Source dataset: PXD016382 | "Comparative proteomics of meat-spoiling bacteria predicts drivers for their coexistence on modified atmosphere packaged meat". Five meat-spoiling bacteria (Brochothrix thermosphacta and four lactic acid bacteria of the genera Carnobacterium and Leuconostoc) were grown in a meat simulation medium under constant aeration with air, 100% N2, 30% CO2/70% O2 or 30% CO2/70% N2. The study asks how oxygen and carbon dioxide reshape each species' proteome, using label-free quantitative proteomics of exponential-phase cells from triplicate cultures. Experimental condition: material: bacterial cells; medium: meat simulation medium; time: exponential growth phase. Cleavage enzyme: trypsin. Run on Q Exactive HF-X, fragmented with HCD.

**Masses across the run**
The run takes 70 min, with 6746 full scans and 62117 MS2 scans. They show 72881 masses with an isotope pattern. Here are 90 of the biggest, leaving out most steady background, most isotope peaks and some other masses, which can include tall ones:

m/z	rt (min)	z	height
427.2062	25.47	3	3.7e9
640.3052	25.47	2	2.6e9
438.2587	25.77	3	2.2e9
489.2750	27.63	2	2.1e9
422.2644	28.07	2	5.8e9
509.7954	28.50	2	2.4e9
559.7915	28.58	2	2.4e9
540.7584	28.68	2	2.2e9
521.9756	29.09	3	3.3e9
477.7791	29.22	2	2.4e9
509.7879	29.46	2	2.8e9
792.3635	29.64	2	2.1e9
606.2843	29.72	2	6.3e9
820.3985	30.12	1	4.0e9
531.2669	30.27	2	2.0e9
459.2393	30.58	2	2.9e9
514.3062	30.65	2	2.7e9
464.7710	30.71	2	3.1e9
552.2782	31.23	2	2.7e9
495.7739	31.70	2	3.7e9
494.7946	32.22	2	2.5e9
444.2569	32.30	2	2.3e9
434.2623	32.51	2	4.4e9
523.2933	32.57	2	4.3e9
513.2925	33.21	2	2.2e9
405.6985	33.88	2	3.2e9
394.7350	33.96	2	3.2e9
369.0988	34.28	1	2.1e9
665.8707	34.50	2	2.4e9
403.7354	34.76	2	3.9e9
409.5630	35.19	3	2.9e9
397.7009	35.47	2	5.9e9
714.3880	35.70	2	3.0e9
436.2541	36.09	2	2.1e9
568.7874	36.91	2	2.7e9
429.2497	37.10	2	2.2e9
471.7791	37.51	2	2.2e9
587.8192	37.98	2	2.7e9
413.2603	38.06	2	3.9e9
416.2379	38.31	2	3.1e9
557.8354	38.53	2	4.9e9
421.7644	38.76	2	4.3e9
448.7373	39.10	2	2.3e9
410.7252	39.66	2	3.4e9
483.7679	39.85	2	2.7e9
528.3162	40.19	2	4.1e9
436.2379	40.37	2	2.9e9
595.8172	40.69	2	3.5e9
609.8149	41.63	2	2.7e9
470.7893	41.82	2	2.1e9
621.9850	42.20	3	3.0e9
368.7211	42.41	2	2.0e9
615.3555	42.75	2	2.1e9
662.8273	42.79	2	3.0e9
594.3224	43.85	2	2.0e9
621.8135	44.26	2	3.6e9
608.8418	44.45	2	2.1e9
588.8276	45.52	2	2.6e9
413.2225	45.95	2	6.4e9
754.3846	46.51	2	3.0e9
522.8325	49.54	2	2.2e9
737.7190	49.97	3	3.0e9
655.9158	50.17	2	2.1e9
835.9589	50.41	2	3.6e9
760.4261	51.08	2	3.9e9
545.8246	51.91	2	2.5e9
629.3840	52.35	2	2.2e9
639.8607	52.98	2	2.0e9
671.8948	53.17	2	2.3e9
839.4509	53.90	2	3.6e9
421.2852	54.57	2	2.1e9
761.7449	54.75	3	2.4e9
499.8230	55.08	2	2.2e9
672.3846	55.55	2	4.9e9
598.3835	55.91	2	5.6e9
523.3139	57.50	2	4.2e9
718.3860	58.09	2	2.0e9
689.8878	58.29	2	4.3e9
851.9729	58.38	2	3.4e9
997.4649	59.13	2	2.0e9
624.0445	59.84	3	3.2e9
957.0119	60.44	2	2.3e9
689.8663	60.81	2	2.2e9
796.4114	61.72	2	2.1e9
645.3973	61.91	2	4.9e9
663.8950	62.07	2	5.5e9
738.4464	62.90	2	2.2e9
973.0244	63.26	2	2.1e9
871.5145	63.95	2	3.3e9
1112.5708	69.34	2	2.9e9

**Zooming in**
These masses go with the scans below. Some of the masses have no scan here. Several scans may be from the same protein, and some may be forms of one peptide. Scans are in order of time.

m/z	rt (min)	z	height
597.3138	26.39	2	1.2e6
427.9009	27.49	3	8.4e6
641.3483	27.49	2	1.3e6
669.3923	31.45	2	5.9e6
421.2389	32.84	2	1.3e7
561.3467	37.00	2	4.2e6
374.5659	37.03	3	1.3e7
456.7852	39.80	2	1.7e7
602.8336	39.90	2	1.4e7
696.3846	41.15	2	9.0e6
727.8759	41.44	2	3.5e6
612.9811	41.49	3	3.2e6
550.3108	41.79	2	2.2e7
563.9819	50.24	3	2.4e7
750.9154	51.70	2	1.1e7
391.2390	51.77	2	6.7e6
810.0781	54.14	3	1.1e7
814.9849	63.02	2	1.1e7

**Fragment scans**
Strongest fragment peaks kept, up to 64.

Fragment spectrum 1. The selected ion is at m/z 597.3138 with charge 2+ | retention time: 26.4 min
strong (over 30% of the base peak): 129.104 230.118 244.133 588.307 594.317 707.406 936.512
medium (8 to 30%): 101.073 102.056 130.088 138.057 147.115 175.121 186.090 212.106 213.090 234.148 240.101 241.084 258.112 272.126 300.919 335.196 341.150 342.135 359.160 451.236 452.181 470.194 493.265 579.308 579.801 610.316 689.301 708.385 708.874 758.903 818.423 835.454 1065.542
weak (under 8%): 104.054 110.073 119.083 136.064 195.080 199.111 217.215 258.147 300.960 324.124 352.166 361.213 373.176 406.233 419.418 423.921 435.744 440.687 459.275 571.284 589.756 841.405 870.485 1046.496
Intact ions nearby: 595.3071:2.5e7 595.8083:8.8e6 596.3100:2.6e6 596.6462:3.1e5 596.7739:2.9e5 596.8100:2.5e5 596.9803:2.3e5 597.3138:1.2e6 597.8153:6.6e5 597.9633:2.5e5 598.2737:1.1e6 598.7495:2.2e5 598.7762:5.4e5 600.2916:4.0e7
Identified fragments:
a1	101.073
immonium E	102.056
y1-H2O	129.104
y1-NH3	130.088
y1	147.115
a2	230.118
y2	234.148
b2-H2O	240.101
b2-NH3	241.084
b2	258.112
y3	335.196
b3-H2O	341.150
b3-NH3	342.135
b3	359.160
y4	406.233
b4-NH3	470.194
y5	493.265
precursor-H2O^2	588.307
y6	594.317
y7	707.406
y8	835.454
b8-H2O	841.405
y9	936.512
y10	1065.542
Ranked matches:
- QETQLTSATSK: 0.99
Source protein: WxL domain-containing protein (CKN69_07110, A0A7Z8CYN2)

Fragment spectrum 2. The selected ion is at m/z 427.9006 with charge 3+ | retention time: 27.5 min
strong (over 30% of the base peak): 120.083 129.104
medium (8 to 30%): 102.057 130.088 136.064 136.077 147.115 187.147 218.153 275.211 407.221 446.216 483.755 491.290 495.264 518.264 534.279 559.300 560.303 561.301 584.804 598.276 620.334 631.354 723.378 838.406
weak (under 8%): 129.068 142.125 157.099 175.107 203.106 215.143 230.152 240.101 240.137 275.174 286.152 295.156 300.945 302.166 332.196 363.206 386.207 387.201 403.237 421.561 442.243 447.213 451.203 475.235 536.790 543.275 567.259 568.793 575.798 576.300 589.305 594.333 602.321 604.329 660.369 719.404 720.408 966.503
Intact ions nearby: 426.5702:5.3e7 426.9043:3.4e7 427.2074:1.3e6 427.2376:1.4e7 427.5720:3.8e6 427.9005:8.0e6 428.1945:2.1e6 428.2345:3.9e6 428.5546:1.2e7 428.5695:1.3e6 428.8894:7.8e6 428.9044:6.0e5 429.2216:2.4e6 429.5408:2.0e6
Identified fragments:
immonium E	102.057
y1-H2O	129.104
y1-NH3	130.088
immonium Y	136.077
y1	147.115
a2	187.147
b2	215.143
y2	218.153
y3	332.196
y8^2	483.755
y4	495.264
y9^2	534.279
y10-H2O^2	575.798
y10-H2O^2 iso1	576.300
y10^2	584.804
y5	594.333
y6	723.378
y7	838.406
y8	966.503
Ranked matches:
- ITTKDEVYNAK: 0.99
Source protein: WxL domain-containing protein (CKN69_07110, A0A7Z8CYN2)
Probable co-eluting peptide: KMDALVESEKK/3 at m/z 426.57, with y2 275.211, b4 446.216, y4 491.290, b5 559.300, y5 620.334, y6 719.404

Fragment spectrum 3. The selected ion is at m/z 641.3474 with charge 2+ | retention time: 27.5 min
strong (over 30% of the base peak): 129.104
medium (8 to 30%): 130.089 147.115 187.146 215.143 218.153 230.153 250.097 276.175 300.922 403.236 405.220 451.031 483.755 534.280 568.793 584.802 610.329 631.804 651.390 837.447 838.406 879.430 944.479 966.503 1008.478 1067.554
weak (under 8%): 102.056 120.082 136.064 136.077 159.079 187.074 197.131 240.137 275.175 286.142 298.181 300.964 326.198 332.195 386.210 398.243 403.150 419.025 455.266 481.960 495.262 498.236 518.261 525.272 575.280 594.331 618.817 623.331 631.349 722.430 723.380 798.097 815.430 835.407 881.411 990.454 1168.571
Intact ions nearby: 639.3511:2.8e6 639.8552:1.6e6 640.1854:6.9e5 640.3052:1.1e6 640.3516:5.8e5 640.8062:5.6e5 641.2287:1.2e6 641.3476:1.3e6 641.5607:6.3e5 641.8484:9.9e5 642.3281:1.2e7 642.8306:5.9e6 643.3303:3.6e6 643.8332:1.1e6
The same neutral mass as scan 2, at another charge and at about the same time. Shared peaks include that scan's y4, y5, y6, y7, y8, y8^2, y9^2 and y10^2.
Identified fragments:
immonium E	102.056
y1-H2O	129.104
y1-NH3	130.089
immonium Y	136.077
y1	147.115
a2	187.146
b2-H2O	197.131
b2	215.143
y2	218.153
b3-H2O	298.181
y3	332.195
y8^2	483.755
y4	495.262
y9-H2O^2	525.272
y9^2	534.280
y10^2	584.802
y5	594.331
y6	723.380
y7	838.406
y8	966.503
y9	1067.554
Ranked matches:
- ITTKDEVYNAK: 0.99
Source protein: WxL domain-containing protein (CKN69_07110, A0A7Z8CYN2)
Probable co-eluting peptide: FKETM[Oxidation]IDQGAK/2 at m/z 642.33, with y3 275.175, b2 276.175, y4 403.236, b3 405.220, y5 518.261, y6 631.349, y8 879.430, y9 1008.478

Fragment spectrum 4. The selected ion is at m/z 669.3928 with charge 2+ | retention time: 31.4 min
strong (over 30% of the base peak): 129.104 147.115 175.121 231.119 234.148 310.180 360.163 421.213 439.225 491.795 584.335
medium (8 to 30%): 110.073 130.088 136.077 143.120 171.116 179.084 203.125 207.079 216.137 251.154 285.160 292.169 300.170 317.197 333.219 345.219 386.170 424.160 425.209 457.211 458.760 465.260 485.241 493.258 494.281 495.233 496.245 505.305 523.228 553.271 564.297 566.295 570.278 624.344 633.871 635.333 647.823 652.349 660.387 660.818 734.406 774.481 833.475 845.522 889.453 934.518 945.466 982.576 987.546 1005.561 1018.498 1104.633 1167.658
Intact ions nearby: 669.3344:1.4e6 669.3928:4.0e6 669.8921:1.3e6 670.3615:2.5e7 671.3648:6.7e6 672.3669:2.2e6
Identified fragments:
immonium H	110.073
y1-H2O	129.104
y1-NH3	130.088
a2	143.120
y1	147.115
b2	171.116
y2-H2O	216.137
y2	234.148
b4	285.160
y3	333.219
b11-H2O^2	458.760
a6	465.260
y10^2	491.795
b6	493.258
b12-H2O^2	494.281
y5	505.305
b7	564.297
y13^2	584.335
y14^2	633.871
b8	635.333
precursor-H2O^2	660.387
b9	734.406
y8	774.481
b10	833.475
y9	845.522
b11	934.518
y10	982.576
b12-H2O	987.546
b12	1005.561
b13	1104.633
y13	1167.658
Ranked matches:
- AVGGAHAAVVTAVSK: 0.99
Source protein: Alcohol dehydrogenase (adhP, A0A2R7ZZ46)

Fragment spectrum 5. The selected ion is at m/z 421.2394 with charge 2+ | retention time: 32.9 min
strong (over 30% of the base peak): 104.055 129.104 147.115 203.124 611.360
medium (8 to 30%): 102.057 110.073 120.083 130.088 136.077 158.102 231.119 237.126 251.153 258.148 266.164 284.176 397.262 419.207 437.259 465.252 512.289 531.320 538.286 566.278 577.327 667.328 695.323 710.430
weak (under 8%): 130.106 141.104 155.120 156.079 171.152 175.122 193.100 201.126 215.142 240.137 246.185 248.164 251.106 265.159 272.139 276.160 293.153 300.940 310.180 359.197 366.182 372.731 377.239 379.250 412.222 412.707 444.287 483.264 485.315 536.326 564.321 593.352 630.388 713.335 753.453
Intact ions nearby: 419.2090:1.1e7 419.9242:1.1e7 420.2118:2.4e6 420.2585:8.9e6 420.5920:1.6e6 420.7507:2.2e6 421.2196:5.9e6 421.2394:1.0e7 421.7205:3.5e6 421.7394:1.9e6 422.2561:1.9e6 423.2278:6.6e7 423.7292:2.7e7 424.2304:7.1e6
Identified fragments:
immonium M	104.055
immonium H	110.073
y1-H2O	129.104
y1-NH3	130.088
y1-H2O iso1	130.106
y1	147.115
a2	203.124
b2	231.119
int(LH)	251.153
y2-H2O	266.164
y2	284.176
int(DLH)	366.182
y3-H2O	379.250
y3	397.262
int(VDLH)	465.252
y4	512.289
y5-H2O	593.352
y5	611.360
y6	710.430
Ranked matches:
- MVVDLHK: 0.99
Source protein: Alcohol dehydrogenase (adhP, A0A2R7ZZ46)

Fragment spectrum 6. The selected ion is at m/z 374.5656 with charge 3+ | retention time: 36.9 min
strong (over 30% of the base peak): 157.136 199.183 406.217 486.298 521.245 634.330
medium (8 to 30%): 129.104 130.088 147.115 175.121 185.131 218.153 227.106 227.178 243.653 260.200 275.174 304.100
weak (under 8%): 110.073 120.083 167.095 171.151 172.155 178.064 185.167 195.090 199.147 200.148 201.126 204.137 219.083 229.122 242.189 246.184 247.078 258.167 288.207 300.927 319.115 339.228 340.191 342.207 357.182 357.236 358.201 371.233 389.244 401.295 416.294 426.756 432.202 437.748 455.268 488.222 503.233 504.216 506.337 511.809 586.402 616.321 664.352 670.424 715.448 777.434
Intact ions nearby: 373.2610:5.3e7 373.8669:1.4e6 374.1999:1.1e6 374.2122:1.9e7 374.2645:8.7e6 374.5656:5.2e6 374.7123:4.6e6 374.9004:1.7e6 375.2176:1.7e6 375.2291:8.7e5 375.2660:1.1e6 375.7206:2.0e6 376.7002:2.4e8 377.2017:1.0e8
Identified fragments:
immonium H	110.073
y1-H2O	129.104
y1-NH3	130.088
y1	147.115
a2	185.167
a3	242.189
y2	246.184
y4	416.294
y8^2	426.756
y9^2	455.268
y10^2	511.809
y6	586.402
y7	715.448
Ranked matches:
- VIGHEGIGIVK: 0.90
Source protein: Alcohol dehydrogenase (adhP, A0A2R7ZZ46)
Probable co-eluting peptide: LLDMGAK/2 at m/z 374.21, with y2 218.153, b2 227.178, y3 275.174, b3 342.207, y4 406.217, y5 521.245, y6 634.330

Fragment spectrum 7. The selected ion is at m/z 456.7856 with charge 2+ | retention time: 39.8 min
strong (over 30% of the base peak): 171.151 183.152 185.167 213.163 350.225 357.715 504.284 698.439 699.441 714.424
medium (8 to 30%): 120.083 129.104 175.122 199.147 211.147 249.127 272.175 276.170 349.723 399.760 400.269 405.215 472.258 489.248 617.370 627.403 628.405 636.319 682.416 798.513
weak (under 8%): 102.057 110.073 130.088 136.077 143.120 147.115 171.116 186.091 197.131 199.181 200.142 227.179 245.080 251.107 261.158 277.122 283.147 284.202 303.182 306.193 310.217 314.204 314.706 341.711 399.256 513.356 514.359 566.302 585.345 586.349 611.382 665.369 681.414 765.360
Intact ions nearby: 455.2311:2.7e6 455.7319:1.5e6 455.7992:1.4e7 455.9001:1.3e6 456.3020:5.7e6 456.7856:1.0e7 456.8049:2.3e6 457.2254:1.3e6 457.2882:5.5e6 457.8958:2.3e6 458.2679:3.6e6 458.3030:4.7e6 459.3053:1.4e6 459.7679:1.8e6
Identified fragments:
immonium E	102.057
a2	171.151
y1	175.122
b2	199.147
y2	276.170
int(VPL)	310.217
y6^2	357.715
y3	405.215
y4	504.284
y5	617.370
y6	714.424
Ranked matches:
- VVPLVETR: 0.99
Source protein: Alcohol dehydrogenase (adhP, A0A2R7ZZ46)

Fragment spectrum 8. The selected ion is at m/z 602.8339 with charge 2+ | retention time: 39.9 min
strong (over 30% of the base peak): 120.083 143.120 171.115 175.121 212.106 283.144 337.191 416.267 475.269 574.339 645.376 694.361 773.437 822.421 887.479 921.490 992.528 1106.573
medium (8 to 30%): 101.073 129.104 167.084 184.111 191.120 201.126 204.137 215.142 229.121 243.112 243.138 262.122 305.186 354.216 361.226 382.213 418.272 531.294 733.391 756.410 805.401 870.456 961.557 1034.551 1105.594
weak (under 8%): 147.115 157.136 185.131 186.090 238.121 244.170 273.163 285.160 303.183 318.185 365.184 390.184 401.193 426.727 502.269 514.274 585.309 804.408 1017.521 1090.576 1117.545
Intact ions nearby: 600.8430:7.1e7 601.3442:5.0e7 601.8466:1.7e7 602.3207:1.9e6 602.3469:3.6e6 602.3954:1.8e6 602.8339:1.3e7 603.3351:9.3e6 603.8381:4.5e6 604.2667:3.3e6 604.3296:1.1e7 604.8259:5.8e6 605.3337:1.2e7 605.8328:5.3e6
Identified fragments:
immonium Q	101.073
immonium F	120.083
a2	143.120
b2	171.115
y1	175.121
int(AVN)	285.160
b3	318.185
y3	361.226
int(FNQ)	390.184
y4	475.269
y5	574.339
y6	645.376
y7-NH3	756.410
y7	773.437
y8-NH3	870.456
y8	887.479
y9-NH3	1017.521
y9	1034.551
y10	1105.594
Ranked matches:
- VAFNQAVNSVR: 0.99
Source protein: Alcohol dehydrogenase (adhP, A0A2R7ZZ46)

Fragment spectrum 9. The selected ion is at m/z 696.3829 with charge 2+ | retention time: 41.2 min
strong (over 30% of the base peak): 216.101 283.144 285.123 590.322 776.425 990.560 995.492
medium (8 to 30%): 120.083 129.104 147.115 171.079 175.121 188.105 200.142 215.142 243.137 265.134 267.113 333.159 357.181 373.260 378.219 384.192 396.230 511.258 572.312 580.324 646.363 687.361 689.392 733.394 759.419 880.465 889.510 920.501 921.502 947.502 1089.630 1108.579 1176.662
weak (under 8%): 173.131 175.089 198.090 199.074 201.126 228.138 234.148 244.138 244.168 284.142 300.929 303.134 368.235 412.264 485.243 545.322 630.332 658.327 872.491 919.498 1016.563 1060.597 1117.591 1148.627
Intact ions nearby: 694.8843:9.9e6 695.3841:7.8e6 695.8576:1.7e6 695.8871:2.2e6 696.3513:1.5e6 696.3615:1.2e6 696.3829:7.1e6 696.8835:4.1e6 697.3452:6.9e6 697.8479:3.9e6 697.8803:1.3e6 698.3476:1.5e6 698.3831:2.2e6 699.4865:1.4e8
Identified fragments:
y1-H2O	129.104
y1	147.115
int(VT-CO)	173.131
a2	188.105
b2-H2O	198.090
b2-NH3	199.074
int(VT)	201.126
int(TL)	215.142
b2	216.101
b3-H2O	285.123
b3	303.134
b4-H2O	384.192
b5-H2O	485.243
y11^2	545.322
y6-H2O	572.312
y12-NH3^2	580.324
y6	590.322
y7	689.392
y8	776.425
y9-NH3	872.491
y9	889.510
y10	990.560
y11	1089.630
y12	1176.662
Ranked matches:
- NTSVTLSVPGSTTK: 0.99
Source protein: WxL domain-containing protein (CKN69_07110, A0A7Z8CYN2)

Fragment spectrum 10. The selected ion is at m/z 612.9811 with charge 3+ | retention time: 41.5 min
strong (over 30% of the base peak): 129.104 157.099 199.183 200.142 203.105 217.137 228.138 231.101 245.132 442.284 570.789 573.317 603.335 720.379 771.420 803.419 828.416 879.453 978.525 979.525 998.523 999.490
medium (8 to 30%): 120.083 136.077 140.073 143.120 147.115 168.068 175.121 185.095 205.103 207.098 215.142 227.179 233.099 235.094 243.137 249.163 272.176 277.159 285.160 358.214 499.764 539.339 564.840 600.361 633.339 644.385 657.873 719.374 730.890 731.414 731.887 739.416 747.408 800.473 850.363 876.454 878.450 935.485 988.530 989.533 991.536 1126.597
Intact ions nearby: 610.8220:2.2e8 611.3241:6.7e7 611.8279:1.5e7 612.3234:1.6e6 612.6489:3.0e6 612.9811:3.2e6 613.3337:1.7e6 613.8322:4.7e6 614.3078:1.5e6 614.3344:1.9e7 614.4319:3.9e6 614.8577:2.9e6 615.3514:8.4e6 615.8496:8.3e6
Identified fragments: nothing assigned
Ranked matches: none found

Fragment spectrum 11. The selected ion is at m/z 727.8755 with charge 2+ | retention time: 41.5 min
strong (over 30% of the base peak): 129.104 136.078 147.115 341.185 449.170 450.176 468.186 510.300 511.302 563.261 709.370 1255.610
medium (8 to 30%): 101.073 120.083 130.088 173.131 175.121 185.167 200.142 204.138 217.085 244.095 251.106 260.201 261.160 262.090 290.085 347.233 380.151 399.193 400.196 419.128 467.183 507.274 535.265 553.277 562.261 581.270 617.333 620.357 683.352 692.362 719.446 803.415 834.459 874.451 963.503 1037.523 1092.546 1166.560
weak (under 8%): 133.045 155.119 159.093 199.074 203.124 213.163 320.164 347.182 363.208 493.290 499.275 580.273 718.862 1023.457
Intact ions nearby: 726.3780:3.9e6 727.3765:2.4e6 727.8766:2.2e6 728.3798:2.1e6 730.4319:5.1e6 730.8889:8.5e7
Identified fragments:
immonium F	120.083
immonium Y	136.078
y1	175.121
b2	200.142
b3	363.208
y4	507.274
y5	620.357
y11-H2O^2	683.352
y11^2	692.362
y7	834.459
y8	963.503
y9	1092.546
y10	1255.610
Ranked matches:
- AKYEEDVIFANR: 0.99
Source protein: Glucosyl transferase GtrII family protein (CKN69_01880, A0A7Z8D2W5)
Probable co-eluting peptide: C[Carbamidomethyl]EEYAWEQVNK/2 at m/z 728.32, with y1 147.115, y2 261.160, b2 290.085, b3 419.128, y5 617.333, y6 803.415, y7 874.451, y8 1037.523, y9 1166.560

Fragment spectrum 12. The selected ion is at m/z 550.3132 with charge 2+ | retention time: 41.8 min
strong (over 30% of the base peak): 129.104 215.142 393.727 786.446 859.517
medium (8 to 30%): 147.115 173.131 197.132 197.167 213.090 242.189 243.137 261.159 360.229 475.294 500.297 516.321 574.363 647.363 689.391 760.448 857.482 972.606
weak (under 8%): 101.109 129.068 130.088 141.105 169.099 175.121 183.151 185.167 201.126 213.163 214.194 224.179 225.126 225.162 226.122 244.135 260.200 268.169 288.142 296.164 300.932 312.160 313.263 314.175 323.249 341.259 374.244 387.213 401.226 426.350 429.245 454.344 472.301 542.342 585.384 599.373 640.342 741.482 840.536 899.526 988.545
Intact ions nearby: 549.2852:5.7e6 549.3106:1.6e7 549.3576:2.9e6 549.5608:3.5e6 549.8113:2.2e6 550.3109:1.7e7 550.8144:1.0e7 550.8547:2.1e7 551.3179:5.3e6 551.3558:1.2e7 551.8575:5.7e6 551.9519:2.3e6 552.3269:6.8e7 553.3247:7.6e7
Identified fragments:
immonium K	101.109
y1-H2O	129.104
y1-NH3	130.088
y1	147.115
a2	215.142
b2-H2O	225.126
b2	243.137
y2	260.200
b3-H2O	296.164
int(PDV)	312.160
b3	314.175
y3	374.244
y7^2	393.727
y8^2	429.245
y4	475.294
y5	574.363
int(PDVTNL)	640.342
y6	689.391
y7	786.446
y8	857.482
Ranked matches:
- EIAPDVTNLK: 0.99
Source protein: Alcohol dehydrogenase (adhP, A0A2R7ZZ46)
Probable co-eluting peptide: KIVIMGVVNK/2 at m/z 550.85, with b2 242.189, y2 261.159, b3 341.259, y3 360.229, b4 454.344, y5 516.321, b5 585.384, y6 647.363, b7 741.482, y7 760.448, y8 859.517, y9 972.606

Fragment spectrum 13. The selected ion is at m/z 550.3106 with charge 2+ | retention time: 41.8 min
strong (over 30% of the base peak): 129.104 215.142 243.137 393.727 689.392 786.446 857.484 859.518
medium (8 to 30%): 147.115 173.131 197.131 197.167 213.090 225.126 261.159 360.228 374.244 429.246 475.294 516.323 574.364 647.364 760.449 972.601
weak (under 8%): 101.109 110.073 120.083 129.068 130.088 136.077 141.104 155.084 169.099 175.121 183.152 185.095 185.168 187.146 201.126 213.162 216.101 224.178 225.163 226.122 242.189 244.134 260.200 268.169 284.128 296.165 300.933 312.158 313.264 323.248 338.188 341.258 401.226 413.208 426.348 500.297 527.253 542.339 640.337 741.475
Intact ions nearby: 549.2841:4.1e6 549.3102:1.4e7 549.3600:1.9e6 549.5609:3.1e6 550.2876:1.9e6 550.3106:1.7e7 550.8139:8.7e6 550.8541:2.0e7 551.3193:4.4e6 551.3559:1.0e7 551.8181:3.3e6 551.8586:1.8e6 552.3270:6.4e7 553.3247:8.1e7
The same precursor as scan 12 and at about the same time. Recurring here: scan 12's y3, y4, y5, y6, y7, y7^2, y8 and y8^2.
Identified fragments:
immonium K	101.109
y1-H2O	129.104
y1-NH3	130.088
int(AP-CO)	141.104
y1	147.115
int(AP)	169.099
int(VT-CO)	173.131
int(PD-CO)	185.095
int(VT)	201.126
int(PD)	213.090
a2	215.142
int(TN)	216.101
b2-H2O	225.126
b2	243.137
y2	260.200
int(APD)	284.128
b3-H2O	296.165
int(PDV)	312.158
y3	374.244
y7^2	393.727
int(PDVT)	413.208
y8^2	429.246
y4	475.294
int(PDVTN)	527.253
y5	574.364
int(PDVTNL)	640.337
y6	689.392
y7	786.446
y8	857.484
Ranked matches:
- EIAPDVTNLK: 0.99
Source protein: Alcohol dehydrogenase (adhP, A0A2R7ZZ46)
Probable co-eluting peptide: KIVIMGVVNK/2 at m/z 550.85, with b2 242.189, y2 261.159, b3 341.258, y3 360.228, y5 516.323, y6 647.364, b7 741.475, y7 760.449, y8 859.518, y9 972.601

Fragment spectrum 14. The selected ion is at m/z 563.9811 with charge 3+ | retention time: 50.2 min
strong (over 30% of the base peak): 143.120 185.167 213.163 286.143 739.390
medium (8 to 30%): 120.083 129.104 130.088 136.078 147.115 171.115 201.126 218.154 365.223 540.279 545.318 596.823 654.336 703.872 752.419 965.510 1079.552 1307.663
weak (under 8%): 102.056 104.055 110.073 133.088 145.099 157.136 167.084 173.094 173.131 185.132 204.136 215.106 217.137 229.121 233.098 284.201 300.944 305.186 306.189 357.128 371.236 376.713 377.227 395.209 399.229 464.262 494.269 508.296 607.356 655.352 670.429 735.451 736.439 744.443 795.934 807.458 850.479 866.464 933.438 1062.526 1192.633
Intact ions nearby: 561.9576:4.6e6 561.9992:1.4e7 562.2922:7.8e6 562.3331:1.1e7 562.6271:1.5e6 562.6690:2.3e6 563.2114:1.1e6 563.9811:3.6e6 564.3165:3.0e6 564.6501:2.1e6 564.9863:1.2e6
Identified fragments:
immonium E	102.056
immonium F	120.083
y1-H2O	129.104
y1-NH3	130.088
int(AV-CO)	143.120
y1	147.115
int(IA-CO)	157.136
int(AV)	171.115
int(IA)	185.132
a2	185.167
y2-NH3	201.126
b2	213.163
int(VD)	215.106
y2	218.154
int(DI)	229.121
b3	284.201
int(AVD)	286.143
y3	365.223
int(KLE)	371.236
int(IAVD)	399.229
y4	494.269
y9^2	540.279
y10^2	596.823
y5	607.356
y11^2	654.336
y12^2	703.872
y6	735.451
y13^2	739.390
y14^2	795.934
y7	850.479
y8	965.510
y9-NH3	1062.526
y9	1079.552
y10	1192.633
y11	1307.663
Ranked matches:
- VIAVDINDDKLEFAK: 0.99
Source protein: Alcohol dehydrogenase (adhP, A0A2R7ZZ46)

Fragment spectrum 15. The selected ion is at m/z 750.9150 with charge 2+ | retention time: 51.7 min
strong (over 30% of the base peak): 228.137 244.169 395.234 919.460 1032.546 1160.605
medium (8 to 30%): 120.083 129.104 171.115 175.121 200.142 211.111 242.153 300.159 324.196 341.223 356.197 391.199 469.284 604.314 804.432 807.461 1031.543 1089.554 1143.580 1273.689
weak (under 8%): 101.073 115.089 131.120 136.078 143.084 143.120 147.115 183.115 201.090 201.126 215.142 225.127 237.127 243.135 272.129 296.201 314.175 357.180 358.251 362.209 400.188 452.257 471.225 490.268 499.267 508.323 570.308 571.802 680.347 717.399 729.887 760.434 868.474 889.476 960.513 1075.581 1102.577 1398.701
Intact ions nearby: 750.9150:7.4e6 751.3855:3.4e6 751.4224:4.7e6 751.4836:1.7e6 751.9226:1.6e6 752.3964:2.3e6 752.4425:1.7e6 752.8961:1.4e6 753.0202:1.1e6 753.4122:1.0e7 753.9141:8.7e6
Identified fragments:
immonium Q	101.073
y1	175.121
int(SL-H2O)	183.115
a2	200.142
int(SL)	201.126
b2-NH3	211.111
b2	228.137
int(IQ)	242.153
b3-NH3	324.196
b3	341.223
int(NIQ)	356.197
int(QLD)	357.180
y3	391.199
b4-NH3	452.257
b4	469.284
y4	490.268
y10-H2O^2	571.802
y5	604.314
y6	717.399
y7	804.432
y8	919.460
y9	1032.546
y10-NH3	1143.580
y10	1160.605
y11	1273.689
Ranked matches:
- INIQLDSLNVSER: 0.99
Source protein: Glucosyl transferase GtrII family protein (CKN69_01880, A0A7Z8D2W5)

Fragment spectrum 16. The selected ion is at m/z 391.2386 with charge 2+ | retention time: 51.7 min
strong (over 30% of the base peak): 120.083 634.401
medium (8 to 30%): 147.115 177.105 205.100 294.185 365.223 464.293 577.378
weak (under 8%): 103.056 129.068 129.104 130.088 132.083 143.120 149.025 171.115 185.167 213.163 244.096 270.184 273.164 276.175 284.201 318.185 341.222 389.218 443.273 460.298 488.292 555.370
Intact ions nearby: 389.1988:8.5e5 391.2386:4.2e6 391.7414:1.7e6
Identified fragments:
immonium F	120.083
y1-H2O	129.104
y1-NH3	130.088
int(GL-CO)	143.120
y1	147.115
int(GL)	171.115
a2	177.105
int(LV-CO)	185.167
b2	205.100
int(LV)	213.163
int(GLV)	270.184
y2-H2O	276.175
int(LVA)	284.201
y2	294.185
b3	318.185
int(GLVA)	341.222
y3	365.223
a5	460.298
y4	464.293
b5	488.292
y5	577.378
y6	634.401
Ranked matches:
- FGLVAFK: 0.99
Source protein: Glucosyl transferase GtrII family protein (CKN69_01880, A0A7Z8D2W5)

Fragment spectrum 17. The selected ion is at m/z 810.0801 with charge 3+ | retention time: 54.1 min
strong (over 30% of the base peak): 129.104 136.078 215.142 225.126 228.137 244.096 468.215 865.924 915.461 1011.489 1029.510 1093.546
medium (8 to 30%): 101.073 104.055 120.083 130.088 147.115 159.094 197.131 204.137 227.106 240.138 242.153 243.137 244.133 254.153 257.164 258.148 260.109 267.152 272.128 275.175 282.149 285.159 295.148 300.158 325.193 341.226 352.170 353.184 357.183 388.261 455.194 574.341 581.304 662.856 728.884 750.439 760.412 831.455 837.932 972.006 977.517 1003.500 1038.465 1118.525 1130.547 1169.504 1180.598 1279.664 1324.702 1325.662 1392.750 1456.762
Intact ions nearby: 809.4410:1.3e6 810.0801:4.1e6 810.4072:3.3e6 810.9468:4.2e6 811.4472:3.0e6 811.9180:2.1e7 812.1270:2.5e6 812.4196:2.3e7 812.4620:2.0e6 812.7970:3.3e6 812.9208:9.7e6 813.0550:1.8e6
Identified fragments:
immonium Q	101.073
y1-H2O	129.104
y1-NH3	130.088
y1	147.115
immonium W	159.094
a2	215.142
b2-H2O	225.126
int(IQ)	242.153
b2	243.137
int(GAD)	244.096
int(KD)	244.133
y2-H2O	257.164
y2-NH3	258.148
int(VC[Carbamidomethyl])	260.109
y2	275.175
b3-H2O	282.149
b3	300.158
int(NPL)	325.193
b4-H2O	353.184
int(LGAD)	357.183
y3	388.261
b5-H2O	468.215
y4	574.341
b6-H2O	581.304
y13^2	728.884
y6	760.412
y7	831.455
y15^2	865.924
y16^2	915.461
y17^2	972.006
y9	1003.500
y18^2	1029.510
y20^2	1093.546
y10	1118.525
y13	1456.762
Ranked matches:
- ELGADLVC[Carbamidomethyl]NPLKDGDAGEWIQK: 0.99
Source protein: Alcohol dehydrogenase (adhP, A0A2R7ZZ46)

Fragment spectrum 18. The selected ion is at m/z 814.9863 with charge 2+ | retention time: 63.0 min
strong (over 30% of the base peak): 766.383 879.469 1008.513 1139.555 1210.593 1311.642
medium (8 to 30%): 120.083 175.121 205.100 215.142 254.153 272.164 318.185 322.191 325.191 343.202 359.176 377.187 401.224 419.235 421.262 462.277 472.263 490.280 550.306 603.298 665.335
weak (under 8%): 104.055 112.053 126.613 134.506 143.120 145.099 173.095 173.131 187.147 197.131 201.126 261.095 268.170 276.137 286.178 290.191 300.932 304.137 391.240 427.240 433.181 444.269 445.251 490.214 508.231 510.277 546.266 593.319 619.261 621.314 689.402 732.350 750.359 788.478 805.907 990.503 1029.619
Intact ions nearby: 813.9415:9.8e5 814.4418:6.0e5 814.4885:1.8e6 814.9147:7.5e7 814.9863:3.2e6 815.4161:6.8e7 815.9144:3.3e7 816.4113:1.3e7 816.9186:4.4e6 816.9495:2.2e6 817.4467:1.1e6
Identified fragments:
a2	173.131
y1	175.121
b2	201.126
y7	689.402
y8	788.478
y10	1029.619
Ranked matches:
- TVLDGIQIVGSLVGTR with an M+1 precursor: 0.40
- LLFDTAKRIEGLPR: 0.05
- something unlisted: 0.55
The fragments do not clearly separate these candidates.
Source protein: Alcohol dehydrogenase (adhP, A0A2R7ZZ46), if the peptide is right

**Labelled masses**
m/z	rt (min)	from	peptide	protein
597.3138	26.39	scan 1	QETQLTSATSK	WxL domain-containing protein (A0A7Z8CYN2)
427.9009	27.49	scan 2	ITTKDEVYNAK	WxL domain-containing protein (A0A7Z8CYN2)
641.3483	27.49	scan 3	ITTKDEVYNAK	WxL domain-containing protein (A0A7Z8CYN2)
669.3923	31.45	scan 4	AVGGAHAAVVTAVSK	adhP
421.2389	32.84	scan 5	MVVDLHK	adhP
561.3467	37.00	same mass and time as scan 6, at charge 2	VIGHEGIGIVK	adhP
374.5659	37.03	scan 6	VIGHEGIGIVK	adhP
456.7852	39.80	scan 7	VVPLVETR	adhP
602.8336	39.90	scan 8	VAFNQAVNSVR	adhP
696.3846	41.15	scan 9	NTSVTLSVPGSTTK	WxL domain-containing protein (A0A7Z8CYN2)
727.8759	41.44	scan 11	AKYEEDVIFANR	Glucosyl transferase GtrII family protein (A0A7Z8D2W5)
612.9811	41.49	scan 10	unknown	-
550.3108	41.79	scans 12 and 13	EIAPDVTNLK	adhP
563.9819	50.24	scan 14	VIAVDINDDKLEFAK	adhP
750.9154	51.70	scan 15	INIQLDSLNVSER	Glucosyl transferase GtrII family protein (A0A7Z8D2W5)
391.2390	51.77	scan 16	FGLVAFK	Glucosyl transferase GtrII family protein (A0A7Z8D2W5)
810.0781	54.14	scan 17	ELGADLVC[Carbamidomethyl]NPLKDGDAGEWIQK	adhP
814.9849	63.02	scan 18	TVLDGIQIVGSLVGTR with an M+1 precursor (only a guess)	adhP, if the peptide is right

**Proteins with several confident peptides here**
- Scans 1, 2, 3 and 9: 3 peptides of WxL domain-containing protein (CKN69_07110, A0A7Z8CYN2). These scans cover residues 91-101, 133-143 and 215-228 of its 247 residues.
- Scans 4, 5, 6, 7, 8, 12, 13, 14 and 17: 8 peptides of Alcohol dehydrogenase (adhP, A0A2R7ZZ46). These scans cover residues 57-77, 191-253, 305-312 and 333-339 of its 343 residues. Scan 18 may belong here too.
- Scans 11, 15 and 16: 3 peptides of Glucosyl transferase GtrII family protein (CKN69_01880, A0A7Z8D2W5). These scans cover residues 67-73 and 392-416 of its 510 residues.